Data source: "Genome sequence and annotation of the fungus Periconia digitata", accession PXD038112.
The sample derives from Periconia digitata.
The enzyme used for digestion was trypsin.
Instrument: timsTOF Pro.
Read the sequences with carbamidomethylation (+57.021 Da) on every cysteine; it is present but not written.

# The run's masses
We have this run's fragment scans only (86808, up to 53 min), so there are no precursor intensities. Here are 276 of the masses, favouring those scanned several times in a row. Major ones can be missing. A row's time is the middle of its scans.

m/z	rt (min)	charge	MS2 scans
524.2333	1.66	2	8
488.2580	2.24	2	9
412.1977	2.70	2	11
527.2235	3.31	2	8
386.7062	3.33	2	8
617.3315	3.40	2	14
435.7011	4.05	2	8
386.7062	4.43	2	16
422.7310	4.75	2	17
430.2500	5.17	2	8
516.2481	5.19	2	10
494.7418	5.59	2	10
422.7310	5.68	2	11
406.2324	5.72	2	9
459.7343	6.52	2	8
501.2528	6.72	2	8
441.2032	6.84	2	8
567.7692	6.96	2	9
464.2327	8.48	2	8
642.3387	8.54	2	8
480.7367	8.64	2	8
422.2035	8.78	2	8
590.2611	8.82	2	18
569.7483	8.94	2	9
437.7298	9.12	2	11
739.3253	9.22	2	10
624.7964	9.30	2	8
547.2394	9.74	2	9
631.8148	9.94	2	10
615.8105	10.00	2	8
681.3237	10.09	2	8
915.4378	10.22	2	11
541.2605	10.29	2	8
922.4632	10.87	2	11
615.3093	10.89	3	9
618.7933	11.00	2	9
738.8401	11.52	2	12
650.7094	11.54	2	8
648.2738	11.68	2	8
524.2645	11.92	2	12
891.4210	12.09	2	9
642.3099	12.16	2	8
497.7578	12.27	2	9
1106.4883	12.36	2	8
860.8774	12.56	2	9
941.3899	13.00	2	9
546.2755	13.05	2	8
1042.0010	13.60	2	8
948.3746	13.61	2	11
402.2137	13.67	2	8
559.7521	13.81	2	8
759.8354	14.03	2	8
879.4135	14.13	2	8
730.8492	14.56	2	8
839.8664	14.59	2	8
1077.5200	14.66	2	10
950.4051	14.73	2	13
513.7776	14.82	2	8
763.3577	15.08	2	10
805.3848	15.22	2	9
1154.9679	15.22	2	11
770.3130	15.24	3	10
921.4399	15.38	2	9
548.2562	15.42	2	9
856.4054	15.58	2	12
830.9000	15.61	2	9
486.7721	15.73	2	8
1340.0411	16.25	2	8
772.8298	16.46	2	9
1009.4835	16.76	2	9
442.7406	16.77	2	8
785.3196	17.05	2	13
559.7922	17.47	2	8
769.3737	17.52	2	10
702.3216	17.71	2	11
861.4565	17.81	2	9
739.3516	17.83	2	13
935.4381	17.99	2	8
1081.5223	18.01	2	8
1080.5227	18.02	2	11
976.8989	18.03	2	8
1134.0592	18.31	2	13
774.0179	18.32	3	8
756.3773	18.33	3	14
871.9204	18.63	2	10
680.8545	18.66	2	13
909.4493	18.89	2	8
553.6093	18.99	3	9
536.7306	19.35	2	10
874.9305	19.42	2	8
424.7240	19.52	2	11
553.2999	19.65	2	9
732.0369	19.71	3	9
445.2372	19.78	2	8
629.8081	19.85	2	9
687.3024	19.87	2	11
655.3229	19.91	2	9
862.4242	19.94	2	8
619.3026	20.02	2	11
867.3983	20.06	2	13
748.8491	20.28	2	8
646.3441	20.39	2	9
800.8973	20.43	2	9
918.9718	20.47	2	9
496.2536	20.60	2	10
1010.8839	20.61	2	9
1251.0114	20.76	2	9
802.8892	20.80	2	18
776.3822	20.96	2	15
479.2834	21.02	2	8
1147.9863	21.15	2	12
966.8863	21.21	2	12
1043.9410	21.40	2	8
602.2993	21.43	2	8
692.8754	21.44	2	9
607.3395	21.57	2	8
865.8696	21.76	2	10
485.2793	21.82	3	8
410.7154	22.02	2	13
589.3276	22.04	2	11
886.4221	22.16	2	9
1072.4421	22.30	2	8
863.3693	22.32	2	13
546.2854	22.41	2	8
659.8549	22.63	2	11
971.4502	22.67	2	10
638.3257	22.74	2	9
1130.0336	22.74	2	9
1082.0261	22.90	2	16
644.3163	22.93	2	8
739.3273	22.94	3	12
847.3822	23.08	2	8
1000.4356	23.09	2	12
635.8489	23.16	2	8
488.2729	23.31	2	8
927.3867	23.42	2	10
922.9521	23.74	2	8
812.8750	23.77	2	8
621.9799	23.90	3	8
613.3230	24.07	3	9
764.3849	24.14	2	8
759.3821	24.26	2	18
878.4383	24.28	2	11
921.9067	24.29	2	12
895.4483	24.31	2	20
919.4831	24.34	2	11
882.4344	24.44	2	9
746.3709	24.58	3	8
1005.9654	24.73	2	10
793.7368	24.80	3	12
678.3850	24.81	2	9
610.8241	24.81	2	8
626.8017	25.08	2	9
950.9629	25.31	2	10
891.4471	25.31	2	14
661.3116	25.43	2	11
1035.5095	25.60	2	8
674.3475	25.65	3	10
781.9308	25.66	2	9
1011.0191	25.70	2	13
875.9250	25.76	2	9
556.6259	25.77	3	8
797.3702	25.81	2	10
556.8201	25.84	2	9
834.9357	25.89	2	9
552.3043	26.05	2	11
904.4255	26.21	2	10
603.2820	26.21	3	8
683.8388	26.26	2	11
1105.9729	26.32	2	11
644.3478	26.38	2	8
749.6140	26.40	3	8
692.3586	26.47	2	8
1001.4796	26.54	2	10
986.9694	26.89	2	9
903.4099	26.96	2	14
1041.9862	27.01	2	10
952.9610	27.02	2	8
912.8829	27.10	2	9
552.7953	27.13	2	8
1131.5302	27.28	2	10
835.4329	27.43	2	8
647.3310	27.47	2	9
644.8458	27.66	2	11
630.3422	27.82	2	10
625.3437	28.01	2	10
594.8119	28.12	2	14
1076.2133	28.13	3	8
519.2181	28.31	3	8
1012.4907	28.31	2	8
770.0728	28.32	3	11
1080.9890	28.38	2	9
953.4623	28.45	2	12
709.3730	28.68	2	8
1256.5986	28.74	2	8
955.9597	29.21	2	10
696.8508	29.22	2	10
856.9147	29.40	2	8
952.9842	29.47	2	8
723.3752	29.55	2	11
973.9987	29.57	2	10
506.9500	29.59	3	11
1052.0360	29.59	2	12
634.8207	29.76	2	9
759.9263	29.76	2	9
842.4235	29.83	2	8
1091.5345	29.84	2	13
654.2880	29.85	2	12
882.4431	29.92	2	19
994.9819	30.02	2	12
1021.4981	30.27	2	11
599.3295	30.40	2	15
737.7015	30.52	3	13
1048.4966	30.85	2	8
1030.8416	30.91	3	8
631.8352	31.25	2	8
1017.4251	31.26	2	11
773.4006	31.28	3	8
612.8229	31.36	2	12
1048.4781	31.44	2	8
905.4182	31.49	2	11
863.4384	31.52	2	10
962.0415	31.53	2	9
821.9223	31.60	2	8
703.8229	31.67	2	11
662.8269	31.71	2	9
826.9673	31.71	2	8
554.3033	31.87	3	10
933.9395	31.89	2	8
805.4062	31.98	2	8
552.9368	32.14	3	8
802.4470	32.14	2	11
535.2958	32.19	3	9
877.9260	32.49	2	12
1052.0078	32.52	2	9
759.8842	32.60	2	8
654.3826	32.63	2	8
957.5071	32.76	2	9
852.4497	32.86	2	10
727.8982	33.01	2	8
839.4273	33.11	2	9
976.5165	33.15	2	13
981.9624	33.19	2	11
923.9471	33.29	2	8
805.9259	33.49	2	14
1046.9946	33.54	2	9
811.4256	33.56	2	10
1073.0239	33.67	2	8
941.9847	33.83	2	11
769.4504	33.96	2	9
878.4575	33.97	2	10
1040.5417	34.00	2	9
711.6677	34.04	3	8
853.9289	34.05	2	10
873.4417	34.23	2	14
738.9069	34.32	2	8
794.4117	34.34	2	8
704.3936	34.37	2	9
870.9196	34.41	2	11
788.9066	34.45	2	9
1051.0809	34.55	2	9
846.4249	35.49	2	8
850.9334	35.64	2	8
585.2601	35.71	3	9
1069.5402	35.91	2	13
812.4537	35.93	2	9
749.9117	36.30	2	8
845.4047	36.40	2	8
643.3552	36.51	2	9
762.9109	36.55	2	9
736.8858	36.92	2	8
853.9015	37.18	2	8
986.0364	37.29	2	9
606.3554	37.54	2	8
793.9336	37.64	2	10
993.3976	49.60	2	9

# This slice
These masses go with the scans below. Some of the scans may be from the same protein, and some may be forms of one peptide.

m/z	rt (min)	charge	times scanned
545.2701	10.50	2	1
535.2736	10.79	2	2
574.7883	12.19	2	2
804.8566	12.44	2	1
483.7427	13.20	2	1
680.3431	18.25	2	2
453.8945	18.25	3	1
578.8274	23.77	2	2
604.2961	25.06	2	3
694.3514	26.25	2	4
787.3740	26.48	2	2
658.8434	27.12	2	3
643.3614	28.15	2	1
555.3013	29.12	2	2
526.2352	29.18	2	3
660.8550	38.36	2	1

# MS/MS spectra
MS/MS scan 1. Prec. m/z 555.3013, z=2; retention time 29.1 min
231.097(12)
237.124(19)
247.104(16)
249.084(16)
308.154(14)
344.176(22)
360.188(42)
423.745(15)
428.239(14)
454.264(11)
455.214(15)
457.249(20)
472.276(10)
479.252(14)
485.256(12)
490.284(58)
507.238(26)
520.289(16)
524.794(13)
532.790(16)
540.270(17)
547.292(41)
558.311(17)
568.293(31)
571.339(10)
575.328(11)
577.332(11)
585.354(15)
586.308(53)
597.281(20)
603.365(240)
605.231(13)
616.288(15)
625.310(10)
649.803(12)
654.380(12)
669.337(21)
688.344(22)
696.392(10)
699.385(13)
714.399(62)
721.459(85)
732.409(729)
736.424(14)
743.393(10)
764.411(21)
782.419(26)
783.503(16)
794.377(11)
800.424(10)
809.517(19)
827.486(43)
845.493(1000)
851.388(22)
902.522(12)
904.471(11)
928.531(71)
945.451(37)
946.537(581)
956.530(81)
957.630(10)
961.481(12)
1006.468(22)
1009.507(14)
Fragment matches:
y4: 490.284
y5: 603.365
y6: 732.409
y7: 845.493
y8: 946.537
b4: 507.238
y4-H2O: 472.276
y5-H2O: 585.354
y6-H2O: 714.399
y7-H2O: 827.486
y8-H2O: 928.531
b2-H2O: 247.104
b3-H2O: 360.188
a2: 237.124
internal ET: 231.097
internal TIE: 344.176
internal IELE: 485.256
ID: YTIELETLK
Posterior probability: 0.99

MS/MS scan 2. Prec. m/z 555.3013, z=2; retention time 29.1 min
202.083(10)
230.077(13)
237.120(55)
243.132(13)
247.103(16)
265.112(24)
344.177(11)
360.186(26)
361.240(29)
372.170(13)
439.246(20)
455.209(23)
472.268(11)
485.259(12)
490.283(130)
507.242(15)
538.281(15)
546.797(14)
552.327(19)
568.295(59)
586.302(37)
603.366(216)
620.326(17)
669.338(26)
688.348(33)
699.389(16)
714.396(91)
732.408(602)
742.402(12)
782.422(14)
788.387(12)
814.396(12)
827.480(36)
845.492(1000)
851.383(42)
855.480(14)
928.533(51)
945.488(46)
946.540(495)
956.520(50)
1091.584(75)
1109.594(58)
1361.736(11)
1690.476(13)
Same precursor as scan 1 and at about the same time. Shared peaks include scan 1's b4, y4, y5, y6, y7 and y8.
Fragment matches:
y3: 361.240
y4: 490.283
y5: 603.366
y6: 732.408
y7: 845.492
y8: 946.540
b4: 507.242
b5: 620.326
y4-H2O: 472.268
y6-H2O: 714.396
y7-H2O: 827.480
y8-H2O: 928.533
b2-H2O: 247.103
b3-H2O: 360.186
b8-H2O: 945.488
a2: 237.120
precursor: 1109.594
internal IE: 243.132
internal TIE: 344.177
internal IELE: 485.259
ID: YTIELETLK
Posterior probability: 0.99

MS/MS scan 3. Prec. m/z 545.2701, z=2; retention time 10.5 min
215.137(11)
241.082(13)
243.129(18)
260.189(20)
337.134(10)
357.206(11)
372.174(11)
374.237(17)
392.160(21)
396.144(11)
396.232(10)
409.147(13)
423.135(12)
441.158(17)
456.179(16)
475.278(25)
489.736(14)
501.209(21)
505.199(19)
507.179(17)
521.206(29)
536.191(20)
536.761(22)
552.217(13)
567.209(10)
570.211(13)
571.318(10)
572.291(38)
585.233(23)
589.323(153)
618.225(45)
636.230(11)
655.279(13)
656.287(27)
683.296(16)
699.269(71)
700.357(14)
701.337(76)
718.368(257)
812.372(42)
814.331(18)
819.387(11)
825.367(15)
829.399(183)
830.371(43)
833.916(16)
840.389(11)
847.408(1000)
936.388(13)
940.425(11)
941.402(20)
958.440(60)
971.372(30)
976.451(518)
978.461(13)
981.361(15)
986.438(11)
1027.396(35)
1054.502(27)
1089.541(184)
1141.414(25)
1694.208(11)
Fragment matches:
y3: 374.237
y5: 589.323
y6: 718.368
y7: 847.408
y8: 976.451
b2: 243.129
b3: 372.174
y5-H2O: 571.318
y6-H2O: 700.357
y6-NH3: 701.337
y7-H2O: 829.399
y8-H2O: 958.440
a2: 215.137
precursor-NH3++: 536.761
precursor: 1089.541
ID: LEEENTNLK
Posterior probability: 0.99

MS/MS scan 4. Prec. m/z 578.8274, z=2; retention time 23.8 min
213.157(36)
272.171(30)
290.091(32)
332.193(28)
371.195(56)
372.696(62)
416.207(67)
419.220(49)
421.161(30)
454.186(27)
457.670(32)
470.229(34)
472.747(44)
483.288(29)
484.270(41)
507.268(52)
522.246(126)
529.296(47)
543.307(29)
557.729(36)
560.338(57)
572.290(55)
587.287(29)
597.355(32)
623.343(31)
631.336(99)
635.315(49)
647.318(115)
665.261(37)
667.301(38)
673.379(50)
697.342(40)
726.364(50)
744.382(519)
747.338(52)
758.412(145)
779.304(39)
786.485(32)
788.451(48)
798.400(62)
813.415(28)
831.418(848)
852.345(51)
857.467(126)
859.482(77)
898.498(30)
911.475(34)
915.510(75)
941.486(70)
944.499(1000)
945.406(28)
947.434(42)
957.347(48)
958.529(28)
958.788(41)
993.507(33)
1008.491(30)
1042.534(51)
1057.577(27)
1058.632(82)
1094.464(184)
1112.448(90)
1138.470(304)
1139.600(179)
Fragment matches:
y4: 419.220
y6: 647.318
y7: 744.382
y7++: 372.696
y8: 831.418
y8++: 416.207
y9: 944.499
y9++: 472.747
y10: 1057.577
y10++: 529.296
b2: 213.157
y7-H2O: 726.364
y8-H2O: 813.415
b10-NH3: 993.507
ID: VIISPLDNGTK
Posterior probability: 0.99

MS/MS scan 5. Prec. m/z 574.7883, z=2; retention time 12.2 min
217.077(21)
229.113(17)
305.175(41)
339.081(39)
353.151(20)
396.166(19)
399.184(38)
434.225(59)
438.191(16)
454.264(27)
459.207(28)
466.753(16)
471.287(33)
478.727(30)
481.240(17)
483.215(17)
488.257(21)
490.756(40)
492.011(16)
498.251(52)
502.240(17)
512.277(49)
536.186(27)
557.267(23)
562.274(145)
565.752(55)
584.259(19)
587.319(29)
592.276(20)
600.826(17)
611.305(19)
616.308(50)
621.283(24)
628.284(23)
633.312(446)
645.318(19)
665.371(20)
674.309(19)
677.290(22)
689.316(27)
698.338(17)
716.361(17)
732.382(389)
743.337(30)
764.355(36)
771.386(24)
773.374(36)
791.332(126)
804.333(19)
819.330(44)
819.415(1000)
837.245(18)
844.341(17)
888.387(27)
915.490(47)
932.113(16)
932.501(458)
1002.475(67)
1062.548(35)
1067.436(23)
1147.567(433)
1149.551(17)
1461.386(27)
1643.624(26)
Fragment matches:
y3: 305.175
y4: 434.225
y5: 562.274
y6: 633.312
y7: 732.382
y8: 819.415
y9: 932.501
y9++: 466.753
b2: 217.077
b10: 1002.475
y9-NH3: 915.490
b4-H2O: 399.184
b5-H2O: 498.251
b7-NH3: 698.338
ID: SELSVAQESAK
Posterior probability: 0.99

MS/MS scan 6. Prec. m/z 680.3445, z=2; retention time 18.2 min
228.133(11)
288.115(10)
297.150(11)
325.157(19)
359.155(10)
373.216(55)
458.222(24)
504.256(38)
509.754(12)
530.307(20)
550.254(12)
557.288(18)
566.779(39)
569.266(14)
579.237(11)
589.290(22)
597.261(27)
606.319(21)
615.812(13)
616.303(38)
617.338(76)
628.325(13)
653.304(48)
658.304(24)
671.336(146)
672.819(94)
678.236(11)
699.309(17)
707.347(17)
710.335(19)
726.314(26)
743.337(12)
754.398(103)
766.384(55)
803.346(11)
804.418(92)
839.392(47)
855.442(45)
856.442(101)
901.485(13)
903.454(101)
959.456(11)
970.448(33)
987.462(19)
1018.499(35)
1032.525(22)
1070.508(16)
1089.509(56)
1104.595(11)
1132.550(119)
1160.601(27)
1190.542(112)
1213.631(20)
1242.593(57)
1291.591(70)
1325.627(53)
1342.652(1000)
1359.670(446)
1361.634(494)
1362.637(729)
Fragment matches:
y3: 373.216
y4: 504.256
y5: 617.338
y6: 754.398
y7: 855.442
y8: 1018.499
y8++: 509.754
y9: 1132.550
y9++: 566.779
y10++: 616.303
b2: 228.133
b6: 743.337
b8: 987.462
b6-NH3: 726.314
b7-NH3: 839.392
b8-NH3: 970.448
precursor-H2O++: 671.336
precursor: 1359.670
ID: QVNYTHLMPTR
Posterior probability: 0.99
Likely co-fragmented peptide: VTGAEVPTPYAQK (2+), giving b5 458.222, b6 557.288, y5 606.319, y7 804.418, y9 1032.525

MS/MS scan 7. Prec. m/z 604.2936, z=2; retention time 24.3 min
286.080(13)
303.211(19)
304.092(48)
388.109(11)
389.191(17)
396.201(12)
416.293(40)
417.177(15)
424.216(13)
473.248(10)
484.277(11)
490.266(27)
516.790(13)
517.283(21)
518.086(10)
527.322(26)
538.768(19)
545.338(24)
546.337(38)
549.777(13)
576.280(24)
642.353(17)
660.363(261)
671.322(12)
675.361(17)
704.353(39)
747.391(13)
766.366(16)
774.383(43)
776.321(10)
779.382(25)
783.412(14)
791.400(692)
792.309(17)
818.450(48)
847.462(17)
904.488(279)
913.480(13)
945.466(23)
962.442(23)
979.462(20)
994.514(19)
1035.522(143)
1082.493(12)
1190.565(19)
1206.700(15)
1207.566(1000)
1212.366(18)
Fragment matches:
y2: 303.211
y3: 416.293
y4: 545.338
y5: 660.363
y6: 791.400
y6++: 396.201
y7: 904.488
y8: 1035.522
b3: 304.092
b4: 417.177
y4-H2O: 527.322
y5-H2O: 642.353
y6-NH3: 774.383
b3-H2O: 286.080
precursor: 1207.566
ID: GDMLMDELKR
Posterior probability: 0.99

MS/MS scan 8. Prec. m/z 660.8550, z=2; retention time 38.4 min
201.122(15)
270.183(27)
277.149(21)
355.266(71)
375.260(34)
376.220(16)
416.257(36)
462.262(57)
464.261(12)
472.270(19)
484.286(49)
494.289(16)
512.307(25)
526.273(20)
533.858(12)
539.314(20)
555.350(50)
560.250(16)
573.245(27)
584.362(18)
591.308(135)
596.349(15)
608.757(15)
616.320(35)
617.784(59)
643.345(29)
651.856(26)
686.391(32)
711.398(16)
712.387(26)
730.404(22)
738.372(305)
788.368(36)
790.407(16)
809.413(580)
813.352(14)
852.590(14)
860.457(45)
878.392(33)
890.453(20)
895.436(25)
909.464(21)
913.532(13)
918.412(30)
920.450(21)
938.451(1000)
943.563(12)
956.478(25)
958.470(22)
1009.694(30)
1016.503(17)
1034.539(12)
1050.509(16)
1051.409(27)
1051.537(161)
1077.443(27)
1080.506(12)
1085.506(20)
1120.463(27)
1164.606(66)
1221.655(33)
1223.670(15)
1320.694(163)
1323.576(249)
Fragment matches:
y4: 462.262
y5: 591.308
y6: 738.372
y7: 809.413
y8: 938.451
y9: 1051.537
y9++: 526.273
y10: 1164.606
y11: 1221.655
b3: 270.183
b5: 512.307
b7: 730.404
y8-H2O: 920.450
b5-H2O: 494.289
precursor-H2O++: 651.856
internal SL: 201.122
ID: VGLIEAFESSLR
Posterior probability: 0.99

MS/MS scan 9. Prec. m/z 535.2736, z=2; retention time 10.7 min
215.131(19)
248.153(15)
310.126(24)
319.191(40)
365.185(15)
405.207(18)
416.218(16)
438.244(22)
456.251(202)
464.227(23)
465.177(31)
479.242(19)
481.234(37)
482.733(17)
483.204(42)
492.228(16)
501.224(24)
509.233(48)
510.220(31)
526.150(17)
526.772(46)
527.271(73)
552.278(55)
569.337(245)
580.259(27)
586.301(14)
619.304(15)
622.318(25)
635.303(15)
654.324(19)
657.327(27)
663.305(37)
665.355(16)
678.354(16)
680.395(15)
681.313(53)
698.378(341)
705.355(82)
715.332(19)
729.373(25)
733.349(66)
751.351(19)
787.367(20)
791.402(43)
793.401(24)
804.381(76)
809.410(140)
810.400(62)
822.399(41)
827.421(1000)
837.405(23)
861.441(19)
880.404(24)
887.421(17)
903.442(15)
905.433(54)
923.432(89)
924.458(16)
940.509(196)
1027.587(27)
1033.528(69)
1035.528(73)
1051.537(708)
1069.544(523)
Fragment matches:
y3: 319.191
y4: 456.251
y5: 569.337
y6: 698.378
y7: 827.421
y8: 940.509
b4: 501.224
b6: 751.351
b7: 822.399
b8: 923.432
y4-H2O: 438.244
y7-H2O: 809.410
y7-NH3: 810.400
y7-H2O++: 405.207
b4-H2O: 483.204
b6-H2O: 733.349
b7-H2O: 804.381
b8-H2O: 905.433
precursor-NH3++: 526.772
precursor: 1069.544
internal EELH: 509.233
ID: ELEELHATK
Posterior probability: 0.99

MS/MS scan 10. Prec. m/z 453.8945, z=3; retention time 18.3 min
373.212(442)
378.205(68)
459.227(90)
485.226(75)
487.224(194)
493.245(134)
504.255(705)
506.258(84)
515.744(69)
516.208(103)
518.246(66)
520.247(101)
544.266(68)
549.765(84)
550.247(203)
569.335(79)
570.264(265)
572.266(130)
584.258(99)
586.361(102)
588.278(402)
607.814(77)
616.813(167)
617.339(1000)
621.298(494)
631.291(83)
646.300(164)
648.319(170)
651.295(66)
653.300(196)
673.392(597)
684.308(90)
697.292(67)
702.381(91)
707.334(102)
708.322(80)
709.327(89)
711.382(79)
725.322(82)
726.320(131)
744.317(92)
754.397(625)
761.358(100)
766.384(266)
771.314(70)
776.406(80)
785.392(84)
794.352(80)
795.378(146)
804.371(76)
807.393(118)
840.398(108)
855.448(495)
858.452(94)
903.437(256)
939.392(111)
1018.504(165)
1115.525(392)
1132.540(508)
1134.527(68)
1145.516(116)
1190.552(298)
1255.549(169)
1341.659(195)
Same neutral mass as scan 6, in a different charge state and at about the same time. The peaks in common include that scan's y3, y4, y5, y6, y7, y8 and y9.
Fragment matches:
y3: 373.212
y4: 504.255
y5: 617.339
y6: 754.397
y7: 855.448
y8: 1018.504
y9: 1132.540
y9-NH3: 1115.525
b4-H2O: 487.224
b5-H2O: 588.278
b6-H2O: 725.322
b6-NH3: 726.320
b8-H2O++: 485.226
ID: QVNYTHLMPTR
Posterior probability: 0.99

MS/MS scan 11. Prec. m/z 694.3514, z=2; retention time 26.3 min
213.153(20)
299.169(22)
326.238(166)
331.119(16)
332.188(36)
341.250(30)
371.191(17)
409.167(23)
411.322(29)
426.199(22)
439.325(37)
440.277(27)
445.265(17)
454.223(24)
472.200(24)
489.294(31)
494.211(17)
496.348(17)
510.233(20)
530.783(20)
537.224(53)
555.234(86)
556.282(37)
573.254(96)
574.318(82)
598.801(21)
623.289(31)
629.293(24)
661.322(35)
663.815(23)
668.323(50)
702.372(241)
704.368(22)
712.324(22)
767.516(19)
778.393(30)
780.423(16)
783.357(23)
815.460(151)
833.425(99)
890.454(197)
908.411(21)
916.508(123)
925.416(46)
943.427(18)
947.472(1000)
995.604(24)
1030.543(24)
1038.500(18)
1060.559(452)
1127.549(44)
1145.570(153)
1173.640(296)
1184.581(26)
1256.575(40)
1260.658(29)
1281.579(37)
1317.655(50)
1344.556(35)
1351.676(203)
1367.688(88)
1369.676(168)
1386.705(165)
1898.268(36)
Fragment matches:
y3: 332.188
y4: 445.265
y5: 574.318
y6: 702.372
y7: 815.460
y8: 916.508
y9: 1030.543
y10: 1145.570
b4: 472.200
b5: 573.254
b8: 943.427
b10: 1184.581
y10-H2O: 1127.549
b5-H2O: 555.234
b6-H2O: 668.323
b8-H2O: 925.416
b9-H2O: 1038.500
internal LQG: 299.169
internal IQE: 371.191
ID: ELDNTIQELQGK
Posterior probability: 0.99
Likely co-fragmented peptide: IVIIGGGDTATVAAK (2+), giving b4 439.325, b5 496.348, y9 833.425, y10 890.454, y11 947.472, y12 1060.559, y13 1173.640

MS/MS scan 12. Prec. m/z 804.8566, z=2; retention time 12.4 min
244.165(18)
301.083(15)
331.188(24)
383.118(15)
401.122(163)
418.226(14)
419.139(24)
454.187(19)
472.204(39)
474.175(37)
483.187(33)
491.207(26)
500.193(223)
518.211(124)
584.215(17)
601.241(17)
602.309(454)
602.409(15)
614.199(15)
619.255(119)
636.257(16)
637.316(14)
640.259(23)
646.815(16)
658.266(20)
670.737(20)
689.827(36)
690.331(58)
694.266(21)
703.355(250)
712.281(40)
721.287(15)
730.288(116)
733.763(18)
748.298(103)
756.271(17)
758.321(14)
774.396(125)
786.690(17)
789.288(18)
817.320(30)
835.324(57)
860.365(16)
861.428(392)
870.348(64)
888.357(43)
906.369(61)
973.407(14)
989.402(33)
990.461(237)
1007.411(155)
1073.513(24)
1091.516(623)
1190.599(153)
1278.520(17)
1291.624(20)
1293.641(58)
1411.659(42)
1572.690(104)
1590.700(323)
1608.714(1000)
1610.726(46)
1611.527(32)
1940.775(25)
Fragment matches:
y4: 418.226
y6: 602.309
y7: 703.355
y8: 774.396
y9: 861.428
y10: 990.461
y11: 1091.516
y12: 1190.599
y13: 1291.624
y14++: 689.827
b4: 419.139
b5: 518.211
b6: 619.255
b7: 748.298
b8: 835.324
b9: 906.369
b10: 1007.411
b13: 1278.520
y11-H2O: 1073.513
y13-H2O++: 637.316
b4-H2O: 401.122
b5-H2O: 500.193
b6-H2O: 601.241
b7-H2O: 730.288
b8-H2O: 817.320
b9-H2O: 888.357
b10-H2O: 989.402
precursor: 1608.714
y14++ isotope: 690.331
ID: DDSTVTESATPSSPSK
Posterior probability: 0.99

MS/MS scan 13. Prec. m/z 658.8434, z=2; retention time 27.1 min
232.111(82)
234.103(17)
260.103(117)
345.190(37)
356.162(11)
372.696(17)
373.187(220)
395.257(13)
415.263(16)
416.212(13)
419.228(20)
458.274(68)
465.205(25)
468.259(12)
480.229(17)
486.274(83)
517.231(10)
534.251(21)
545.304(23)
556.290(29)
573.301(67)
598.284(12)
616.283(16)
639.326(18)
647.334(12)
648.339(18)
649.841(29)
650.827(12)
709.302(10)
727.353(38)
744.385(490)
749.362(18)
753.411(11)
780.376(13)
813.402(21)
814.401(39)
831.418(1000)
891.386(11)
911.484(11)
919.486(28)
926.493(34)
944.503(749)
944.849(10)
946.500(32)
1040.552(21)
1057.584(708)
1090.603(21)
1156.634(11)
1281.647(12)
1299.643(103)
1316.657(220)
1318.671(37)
Against scan 4, the neutral mass is about 160.03 Da heavier. Shared peaks include scan 4's y4, y7, y7++, y8, y8++, y9 and y10. Shifted by that mass: that scan's b2 to 373.187 (b3 here).
Fragment matches:
y4: 419.228
y5: 534.251
y6: 647.334
y7: 744.385
y7++: 372.696
y8: 831.418
y8++: 416.212
y9: 944.503
y10: 1057.584
b2: 260.103
b3: 373.187
b4: 486.274
b5: 573.301
y5-NH3: 517.231
y7-NH3: 727.353
y8-H2O: 813.402
y8-NH3: 814.401
y9-H2O: 926.493
y10-NH3: 1040.552
b4-H2O: 468.259
a2: 232.111
a3: 345.190
a4: 458.274
precursor-H2O++: 649.841
internal PLDNGT: 598.284
ID: CVIISPLDNGTK
Posterior probability: 0.99

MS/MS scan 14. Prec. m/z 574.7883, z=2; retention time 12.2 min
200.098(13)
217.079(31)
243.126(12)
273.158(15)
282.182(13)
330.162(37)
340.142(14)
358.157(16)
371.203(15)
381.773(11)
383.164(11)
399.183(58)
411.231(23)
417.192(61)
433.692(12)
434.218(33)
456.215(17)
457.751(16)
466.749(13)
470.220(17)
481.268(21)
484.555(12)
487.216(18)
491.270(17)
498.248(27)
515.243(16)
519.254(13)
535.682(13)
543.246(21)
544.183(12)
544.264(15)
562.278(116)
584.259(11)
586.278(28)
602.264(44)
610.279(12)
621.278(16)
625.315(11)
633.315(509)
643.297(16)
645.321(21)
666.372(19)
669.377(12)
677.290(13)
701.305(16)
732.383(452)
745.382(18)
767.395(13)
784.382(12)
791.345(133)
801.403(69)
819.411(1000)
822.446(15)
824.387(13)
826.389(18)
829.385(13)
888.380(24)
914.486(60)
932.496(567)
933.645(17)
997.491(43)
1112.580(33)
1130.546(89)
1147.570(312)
The same precursor as scan 5 and at about the same time. Shared peaks include scan 5's b2, y4, y5, y6, y7, y8, y9 and y9++.
Fragment matches:
y4: 434.218
y5: 562.278
y6: 633.315
y7: 732.383
y8: 819.411
y9: 932.496
y9++: 466.749
b2: 217.079
b3: 330.162
b4: 417.192
y5-H2O: 544.264
y8-H2O: 801.403
y9-H2O: 914.486
y9-H2O++: 457.751
b4-H2O: 399.183
b5-H2O: 498.248
b8-H2O: 826.389
ID: SELSVAQESAK
Posterior probability: 0.99

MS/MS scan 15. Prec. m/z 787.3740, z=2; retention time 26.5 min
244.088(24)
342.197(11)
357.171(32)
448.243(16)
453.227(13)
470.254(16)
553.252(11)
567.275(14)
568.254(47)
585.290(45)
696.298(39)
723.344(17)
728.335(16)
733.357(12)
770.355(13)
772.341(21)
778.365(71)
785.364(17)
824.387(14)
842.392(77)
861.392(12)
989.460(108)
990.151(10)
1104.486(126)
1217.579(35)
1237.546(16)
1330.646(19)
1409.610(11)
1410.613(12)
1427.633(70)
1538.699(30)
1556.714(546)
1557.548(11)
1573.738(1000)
Fragment matches:
y4: 448.243
y7: 785.364
y8: 842.392
y10: 1104.486
y11: 1217.579
y12: 1330.646
y13++: 723.344
b2: 244.088
b3: 357.171
b4: 470.254
b5: 585.290
b9: 989.460
b13: 1427.633
y8-H2O: 824.387
b4-NH3: 453.227
b5-H2O: 567.275
b5-NH3: 568.254
b7-NH3: 772.341
b13-H2O: 1409.610
b13-NH3: 1410.613
precursor-H2O++: 778.365
precursor: 1573.738
internal DLL: 342.197
ID: QDLLDFGAEHTEAK
Posterior probability: 0.99

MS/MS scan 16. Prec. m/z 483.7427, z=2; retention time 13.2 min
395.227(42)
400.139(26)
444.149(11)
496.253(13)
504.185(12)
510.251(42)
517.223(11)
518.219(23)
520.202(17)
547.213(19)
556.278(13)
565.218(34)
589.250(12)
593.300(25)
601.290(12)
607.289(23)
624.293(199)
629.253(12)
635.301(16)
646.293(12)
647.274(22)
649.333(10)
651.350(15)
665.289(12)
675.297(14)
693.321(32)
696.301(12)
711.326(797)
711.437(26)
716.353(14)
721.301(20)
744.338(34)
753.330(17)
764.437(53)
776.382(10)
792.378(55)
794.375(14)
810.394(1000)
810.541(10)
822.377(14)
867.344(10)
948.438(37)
Fragment matches:
y3: 395.227
y4: 510.251
y5: 624.293
y6: 711.326
y7: 810.394
y6-H2O: 693.321
y7-H2O: 792.378
ID: GVVSNDTFK
Posterior probability: 0.95

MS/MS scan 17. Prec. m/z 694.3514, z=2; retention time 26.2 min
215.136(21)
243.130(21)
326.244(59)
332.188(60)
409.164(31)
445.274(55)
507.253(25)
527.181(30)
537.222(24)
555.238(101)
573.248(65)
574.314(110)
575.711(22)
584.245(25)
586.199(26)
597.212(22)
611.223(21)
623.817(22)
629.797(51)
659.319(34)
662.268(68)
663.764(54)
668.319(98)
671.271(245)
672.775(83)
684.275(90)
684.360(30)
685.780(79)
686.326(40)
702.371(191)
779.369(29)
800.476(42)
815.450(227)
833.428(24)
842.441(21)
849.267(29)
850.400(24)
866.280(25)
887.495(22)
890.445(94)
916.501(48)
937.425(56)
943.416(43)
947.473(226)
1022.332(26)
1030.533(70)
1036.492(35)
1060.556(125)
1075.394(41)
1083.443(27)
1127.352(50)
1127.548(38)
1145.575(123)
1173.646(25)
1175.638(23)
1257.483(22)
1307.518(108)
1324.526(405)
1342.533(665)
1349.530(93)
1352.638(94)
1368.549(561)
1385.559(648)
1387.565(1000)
Same precursor as scan 11 and at about the same time. The peaks in common include scan 11's y3, y4, y5, y6, y7, y8, y9 and y10.
Fragment matches:
y3: 332.188
y4: 445.274
y5: 574.314
y6: 702.371
y7: 815.450
y8: 916.501
y9: 1030.533
y10: 1145.575
b2: 243.130
b5: 573.248
b6: 686.326
b8: 943.416
y6-H2O: 684.360
y9-NH3++: 507.253
y10-H2O: 1127.548
b5-H2O: 555.238
b6-H2O: 668.319
a2: 215.136
ID: ELDNTIQELQGK
Posterior probability: 0.99
Likely co-fragmented peptide: IVIIGGGDTATVAAK (2+), giving y9 833.428, y10 890.445, y11 947.473, y12 1060.556

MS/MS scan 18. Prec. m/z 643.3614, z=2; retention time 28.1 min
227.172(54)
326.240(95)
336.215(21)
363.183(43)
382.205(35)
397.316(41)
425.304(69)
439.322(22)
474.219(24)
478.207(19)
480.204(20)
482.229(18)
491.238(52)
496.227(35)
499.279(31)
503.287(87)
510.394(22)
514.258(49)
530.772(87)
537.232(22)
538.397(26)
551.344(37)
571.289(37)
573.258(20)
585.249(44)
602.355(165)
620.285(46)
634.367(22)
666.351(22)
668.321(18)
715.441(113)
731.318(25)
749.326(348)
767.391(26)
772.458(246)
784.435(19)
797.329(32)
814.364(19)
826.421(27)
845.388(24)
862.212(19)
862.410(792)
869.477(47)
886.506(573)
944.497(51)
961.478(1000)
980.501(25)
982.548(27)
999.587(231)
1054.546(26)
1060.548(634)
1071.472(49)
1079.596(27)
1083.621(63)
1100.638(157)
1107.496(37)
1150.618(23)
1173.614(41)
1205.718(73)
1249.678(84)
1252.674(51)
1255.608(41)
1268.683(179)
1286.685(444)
Fragment matches:
y4: 503.287
y5: 602.355
y6: 715.441
y7: 772.458
y8: 886.506
y9: 999.587
y10: 1100.638
b5: 514.258
b6: 571.289
y8-NH3: 869.477
y9-NH3: 982.548
y10-NH3: 1083.621
b4-H2O: 382.205
b7-H2O: 666.351
b10-H2O: 980.501
precursor-H2O++: 634.367
ID: GQTLNGLVTNLR
Posterior probability: 0.99
Likely co-fragmented peptide: LLVVLEEQSEK (2+), giving b2 227.172, b3 326.240, y3 363.183, y5 620.285, y6 749.326, y7 862.410, y8 961.478, y9 1060.548

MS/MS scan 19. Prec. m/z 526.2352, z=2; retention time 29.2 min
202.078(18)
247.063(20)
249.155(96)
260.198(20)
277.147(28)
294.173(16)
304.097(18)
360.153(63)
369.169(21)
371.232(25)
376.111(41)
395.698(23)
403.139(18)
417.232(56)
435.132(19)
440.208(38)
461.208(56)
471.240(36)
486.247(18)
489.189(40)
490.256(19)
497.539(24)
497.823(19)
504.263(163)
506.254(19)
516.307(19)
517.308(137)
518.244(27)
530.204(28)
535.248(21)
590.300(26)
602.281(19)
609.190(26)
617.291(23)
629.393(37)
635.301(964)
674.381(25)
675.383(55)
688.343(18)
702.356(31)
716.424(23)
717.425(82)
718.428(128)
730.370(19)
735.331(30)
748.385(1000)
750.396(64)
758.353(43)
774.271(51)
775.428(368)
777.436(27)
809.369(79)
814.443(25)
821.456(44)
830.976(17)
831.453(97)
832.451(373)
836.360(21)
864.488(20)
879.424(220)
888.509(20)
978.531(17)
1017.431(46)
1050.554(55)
Compared with scan 7, the neutral mass is about 156.12 Da lighter. Shared peaks include scan 7's b3. Shifted by that mass: that scan's y7 to 748.385 (y6 here), y8 to 879.424 (y7 here).
Fragment matches:
y2: 260.198
y4: 504.263
y5: 635.301
y6: 748.385
y7: 879.424
b3: 304.097
y4-H2O: 486.247
y5-H2O: 617.291
y6-H2O: 730.370
b5-H2O: 530.204
b7-H2O: 774.271
internal DML: 360.153
ID: GDMLMDELK
Posterior probability: 0.99

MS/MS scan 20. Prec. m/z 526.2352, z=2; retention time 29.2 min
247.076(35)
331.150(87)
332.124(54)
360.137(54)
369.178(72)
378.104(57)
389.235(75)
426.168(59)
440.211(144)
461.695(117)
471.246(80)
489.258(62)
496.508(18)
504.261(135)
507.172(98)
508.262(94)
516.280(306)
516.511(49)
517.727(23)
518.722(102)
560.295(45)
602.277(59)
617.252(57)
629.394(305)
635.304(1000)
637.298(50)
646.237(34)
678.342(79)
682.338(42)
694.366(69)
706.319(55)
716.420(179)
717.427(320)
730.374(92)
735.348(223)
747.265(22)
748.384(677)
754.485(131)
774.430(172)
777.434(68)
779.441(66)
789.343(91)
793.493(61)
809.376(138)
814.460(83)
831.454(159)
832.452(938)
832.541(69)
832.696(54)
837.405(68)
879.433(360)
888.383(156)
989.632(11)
The same precursor as scan 19 and at about the same time. Recurring here: scan 19's y4, y5, y6 and y7.
Fragment matches:
y3: 389.235
y4: 504.261
y5: 635.304
y6: 748.384
y7: 879.433
y7++: 440.211
y6-H2O: 730.374
precursor-NH3++: 517.727
ID: GDMLMDELK
Posterior probability: 0.99

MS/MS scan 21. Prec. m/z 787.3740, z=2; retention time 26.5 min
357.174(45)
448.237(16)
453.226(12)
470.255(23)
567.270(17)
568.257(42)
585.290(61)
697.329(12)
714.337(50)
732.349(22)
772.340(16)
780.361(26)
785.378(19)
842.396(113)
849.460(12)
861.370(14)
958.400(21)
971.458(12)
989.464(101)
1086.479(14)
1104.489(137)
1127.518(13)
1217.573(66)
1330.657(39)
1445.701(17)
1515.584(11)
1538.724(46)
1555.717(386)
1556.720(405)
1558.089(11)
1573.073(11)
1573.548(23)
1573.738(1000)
Same precursor as scan 15 and at about the same time. The peaks in common include scan 15's b5, b9, y4, y7, y8, y10, y11 and y12.
Fragment matches:
y4: 448.237
y6: 714.337
y7: 785.378
y8: 842.396
y10: 1104.489
y11: 1217.573
y12: 1330.657
y13: 1445.701
b3: 357.174
b4: 470.255
b5: 585.290
b6: 732.349
b9: 989.464
y10-H2O: 1086.479
b4-NH3: 453.226
b5-H2O: 567.270
b5-NH3: 568.257
b7-NH3: 772.340
precursor: 1573.738
ID: QDLLDFGAEHTEAK
Posterior probability: 0.99

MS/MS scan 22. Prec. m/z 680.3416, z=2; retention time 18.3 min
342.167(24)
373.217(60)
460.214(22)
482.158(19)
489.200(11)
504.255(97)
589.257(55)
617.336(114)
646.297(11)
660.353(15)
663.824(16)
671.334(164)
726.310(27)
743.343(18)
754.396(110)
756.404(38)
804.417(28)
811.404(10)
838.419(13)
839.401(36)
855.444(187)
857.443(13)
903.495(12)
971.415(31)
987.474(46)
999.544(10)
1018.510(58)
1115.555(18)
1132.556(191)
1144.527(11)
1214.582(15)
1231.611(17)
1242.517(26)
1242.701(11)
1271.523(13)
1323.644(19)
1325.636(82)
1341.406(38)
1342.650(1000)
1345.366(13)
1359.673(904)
The same precursor as scan 6 and at about the same time. Shared peaks include that scan's b8, y3, y4, y5, y6, y7, y8 and y9.
Fragment matches:
y3: 373.217
y4: 504.255
y5: 617.336
y6: 754.396
y7: 855.444
y8: 1018.510
y9: 1132.556
y10: 1231.611
b6: 743.343
b8: 987.474
y10-NH3: 1214.582
b5-NH3: 589.257
b6-NH3: 726.310
b7-H2O: 838.419
b7-NH3: 839.401
precursor-H2O++: 671.334
precursor: 1359.673
ID: QVNYTHLMPTR
Posterior probability: 0.99

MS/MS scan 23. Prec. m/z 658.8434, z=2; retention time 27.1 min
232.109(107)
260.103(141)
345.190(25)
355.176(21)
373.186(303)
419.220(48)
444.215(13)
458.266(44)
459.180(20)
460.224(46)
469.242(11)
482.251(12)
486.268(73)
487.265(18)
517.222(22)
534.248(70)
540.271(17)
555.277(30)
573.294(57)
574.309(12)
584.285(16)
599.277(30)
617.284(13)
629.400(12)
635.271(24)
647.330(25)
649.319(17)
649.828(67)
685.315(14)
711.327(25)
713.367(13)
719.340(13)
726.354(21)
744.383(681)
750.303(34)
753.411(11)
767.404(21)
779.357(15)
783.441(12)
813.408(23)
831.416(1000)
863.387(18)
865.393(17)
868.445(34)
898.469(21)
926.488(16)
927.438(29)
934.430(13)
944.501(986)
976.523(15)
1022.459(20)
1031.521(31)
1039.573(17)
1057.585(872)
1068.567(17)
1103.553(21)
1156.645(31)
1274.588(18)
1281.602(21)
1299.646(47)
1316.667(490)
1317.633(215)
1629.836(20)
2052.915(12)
Same precursor as scan 13 and at about the same time. Shared peaks include that scan's b5, y4, y5, y6, y7, y8, y9 and y10.
Fragment matches:
y4: 419.220
y5: 534.248
y6: 647.330
y7: 744.383
y8: 831.416
y9: 944.501
y10: 1057.585
y11: 1156.645
b2: 260.103
b3: 373.186
b4: 486.268
b5: 573.294
b7: 783.441
b8: 898.469
y5-NH3: 517.222
y8-H2O: 813.408
y9-H2O: 926.488
y10-H2O: 1039.573
b3-H2O: 355.176
a2: 232.109
a3: 345.190
precursor-H2O++: 649.828
ID: CVIISPLDNGTK
Posterior probability: 0.99

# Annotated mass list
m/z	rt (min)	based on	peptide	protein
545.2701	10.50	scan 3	LEEENTNLK	GRIP domain-containing protein (A0A9W4UTF3)
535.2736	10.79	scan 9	ELEELHATK	GRIP domain-containing protein (A0A9W4UTF3)
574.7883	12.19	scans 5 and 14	SELSVAQESAK	GRIP domain-containing protein (A0A9W4UTF3)
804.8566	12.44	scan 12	DDSTVTESATPSSPSK	GRIP domain-containing protein (A0A9W4UTF3)
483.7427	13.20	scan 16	GVVSNDTFK	KOW domain-containing protein (A0A9W4XS05)
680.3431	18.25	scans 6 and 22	QVNYTHLMPTR	KOW domain-containing protein (A0A9W4XS05)
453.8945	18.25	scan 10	QVNYTHLMPTR	KOW domain-containing protein (A0A9W4XS05)
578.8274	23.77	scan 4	VIISPLDNGTK	KOW domain-containing protein (A0A9W4XS05)
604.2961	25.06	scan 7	GDMLMDELKR	GRIP domain-containing protein (A0A9W4UTF3)
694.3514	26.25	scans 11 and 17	ELDNTIQELQGK	GRIP domain-containing protein (A0A9W4UTF3)
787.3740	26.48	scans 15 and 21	QDLLDFGAEHTEAK	GRIP domain-containing protein (A0A9W4UTF3)
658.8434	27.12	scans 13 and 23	CVIISPLDNGTK	KOW domain-containing protein (A0A9W4XS05)
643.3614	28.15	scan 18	GQTLNGLVTNLR	GRIP domain-containing protein (A0A9W4UTF3)
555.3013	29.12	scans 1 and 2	YTIELETLK	KOW domain-containing protein (A0A9W4XS05)
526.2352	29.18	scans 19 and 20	GDMLMDELK	GRIP domain-containing protein (A0A9W4UTF3)
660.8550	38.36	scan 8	VGLIEAFESSLR	GRIP domain-containing protein (A0A9W4UTF3)

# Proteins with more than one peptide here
- Scans 1, 2, 4, 6, 10, 13, 16, 22 and 23: 5 peptides of KOW domain-containing protein (PDIGIT_LOCUS8502, A0A9W4XS05). These scans cover residues 22-33 and 73-101 of its 135 residues.
- Scans 3, 5, 7, 8, 9, 11, 12, 14, 15, 17, 18, 19, 20 and 21: 10 peptides of GRIP domain-containing protein (PDIGIT_LOCUS13170, A0A9W4UTF3). These scans cover residues 162-173, 198-207, 248-263, 300-319, 352-363, 395-403, 441-452 and 607-620 of its 1147 residues.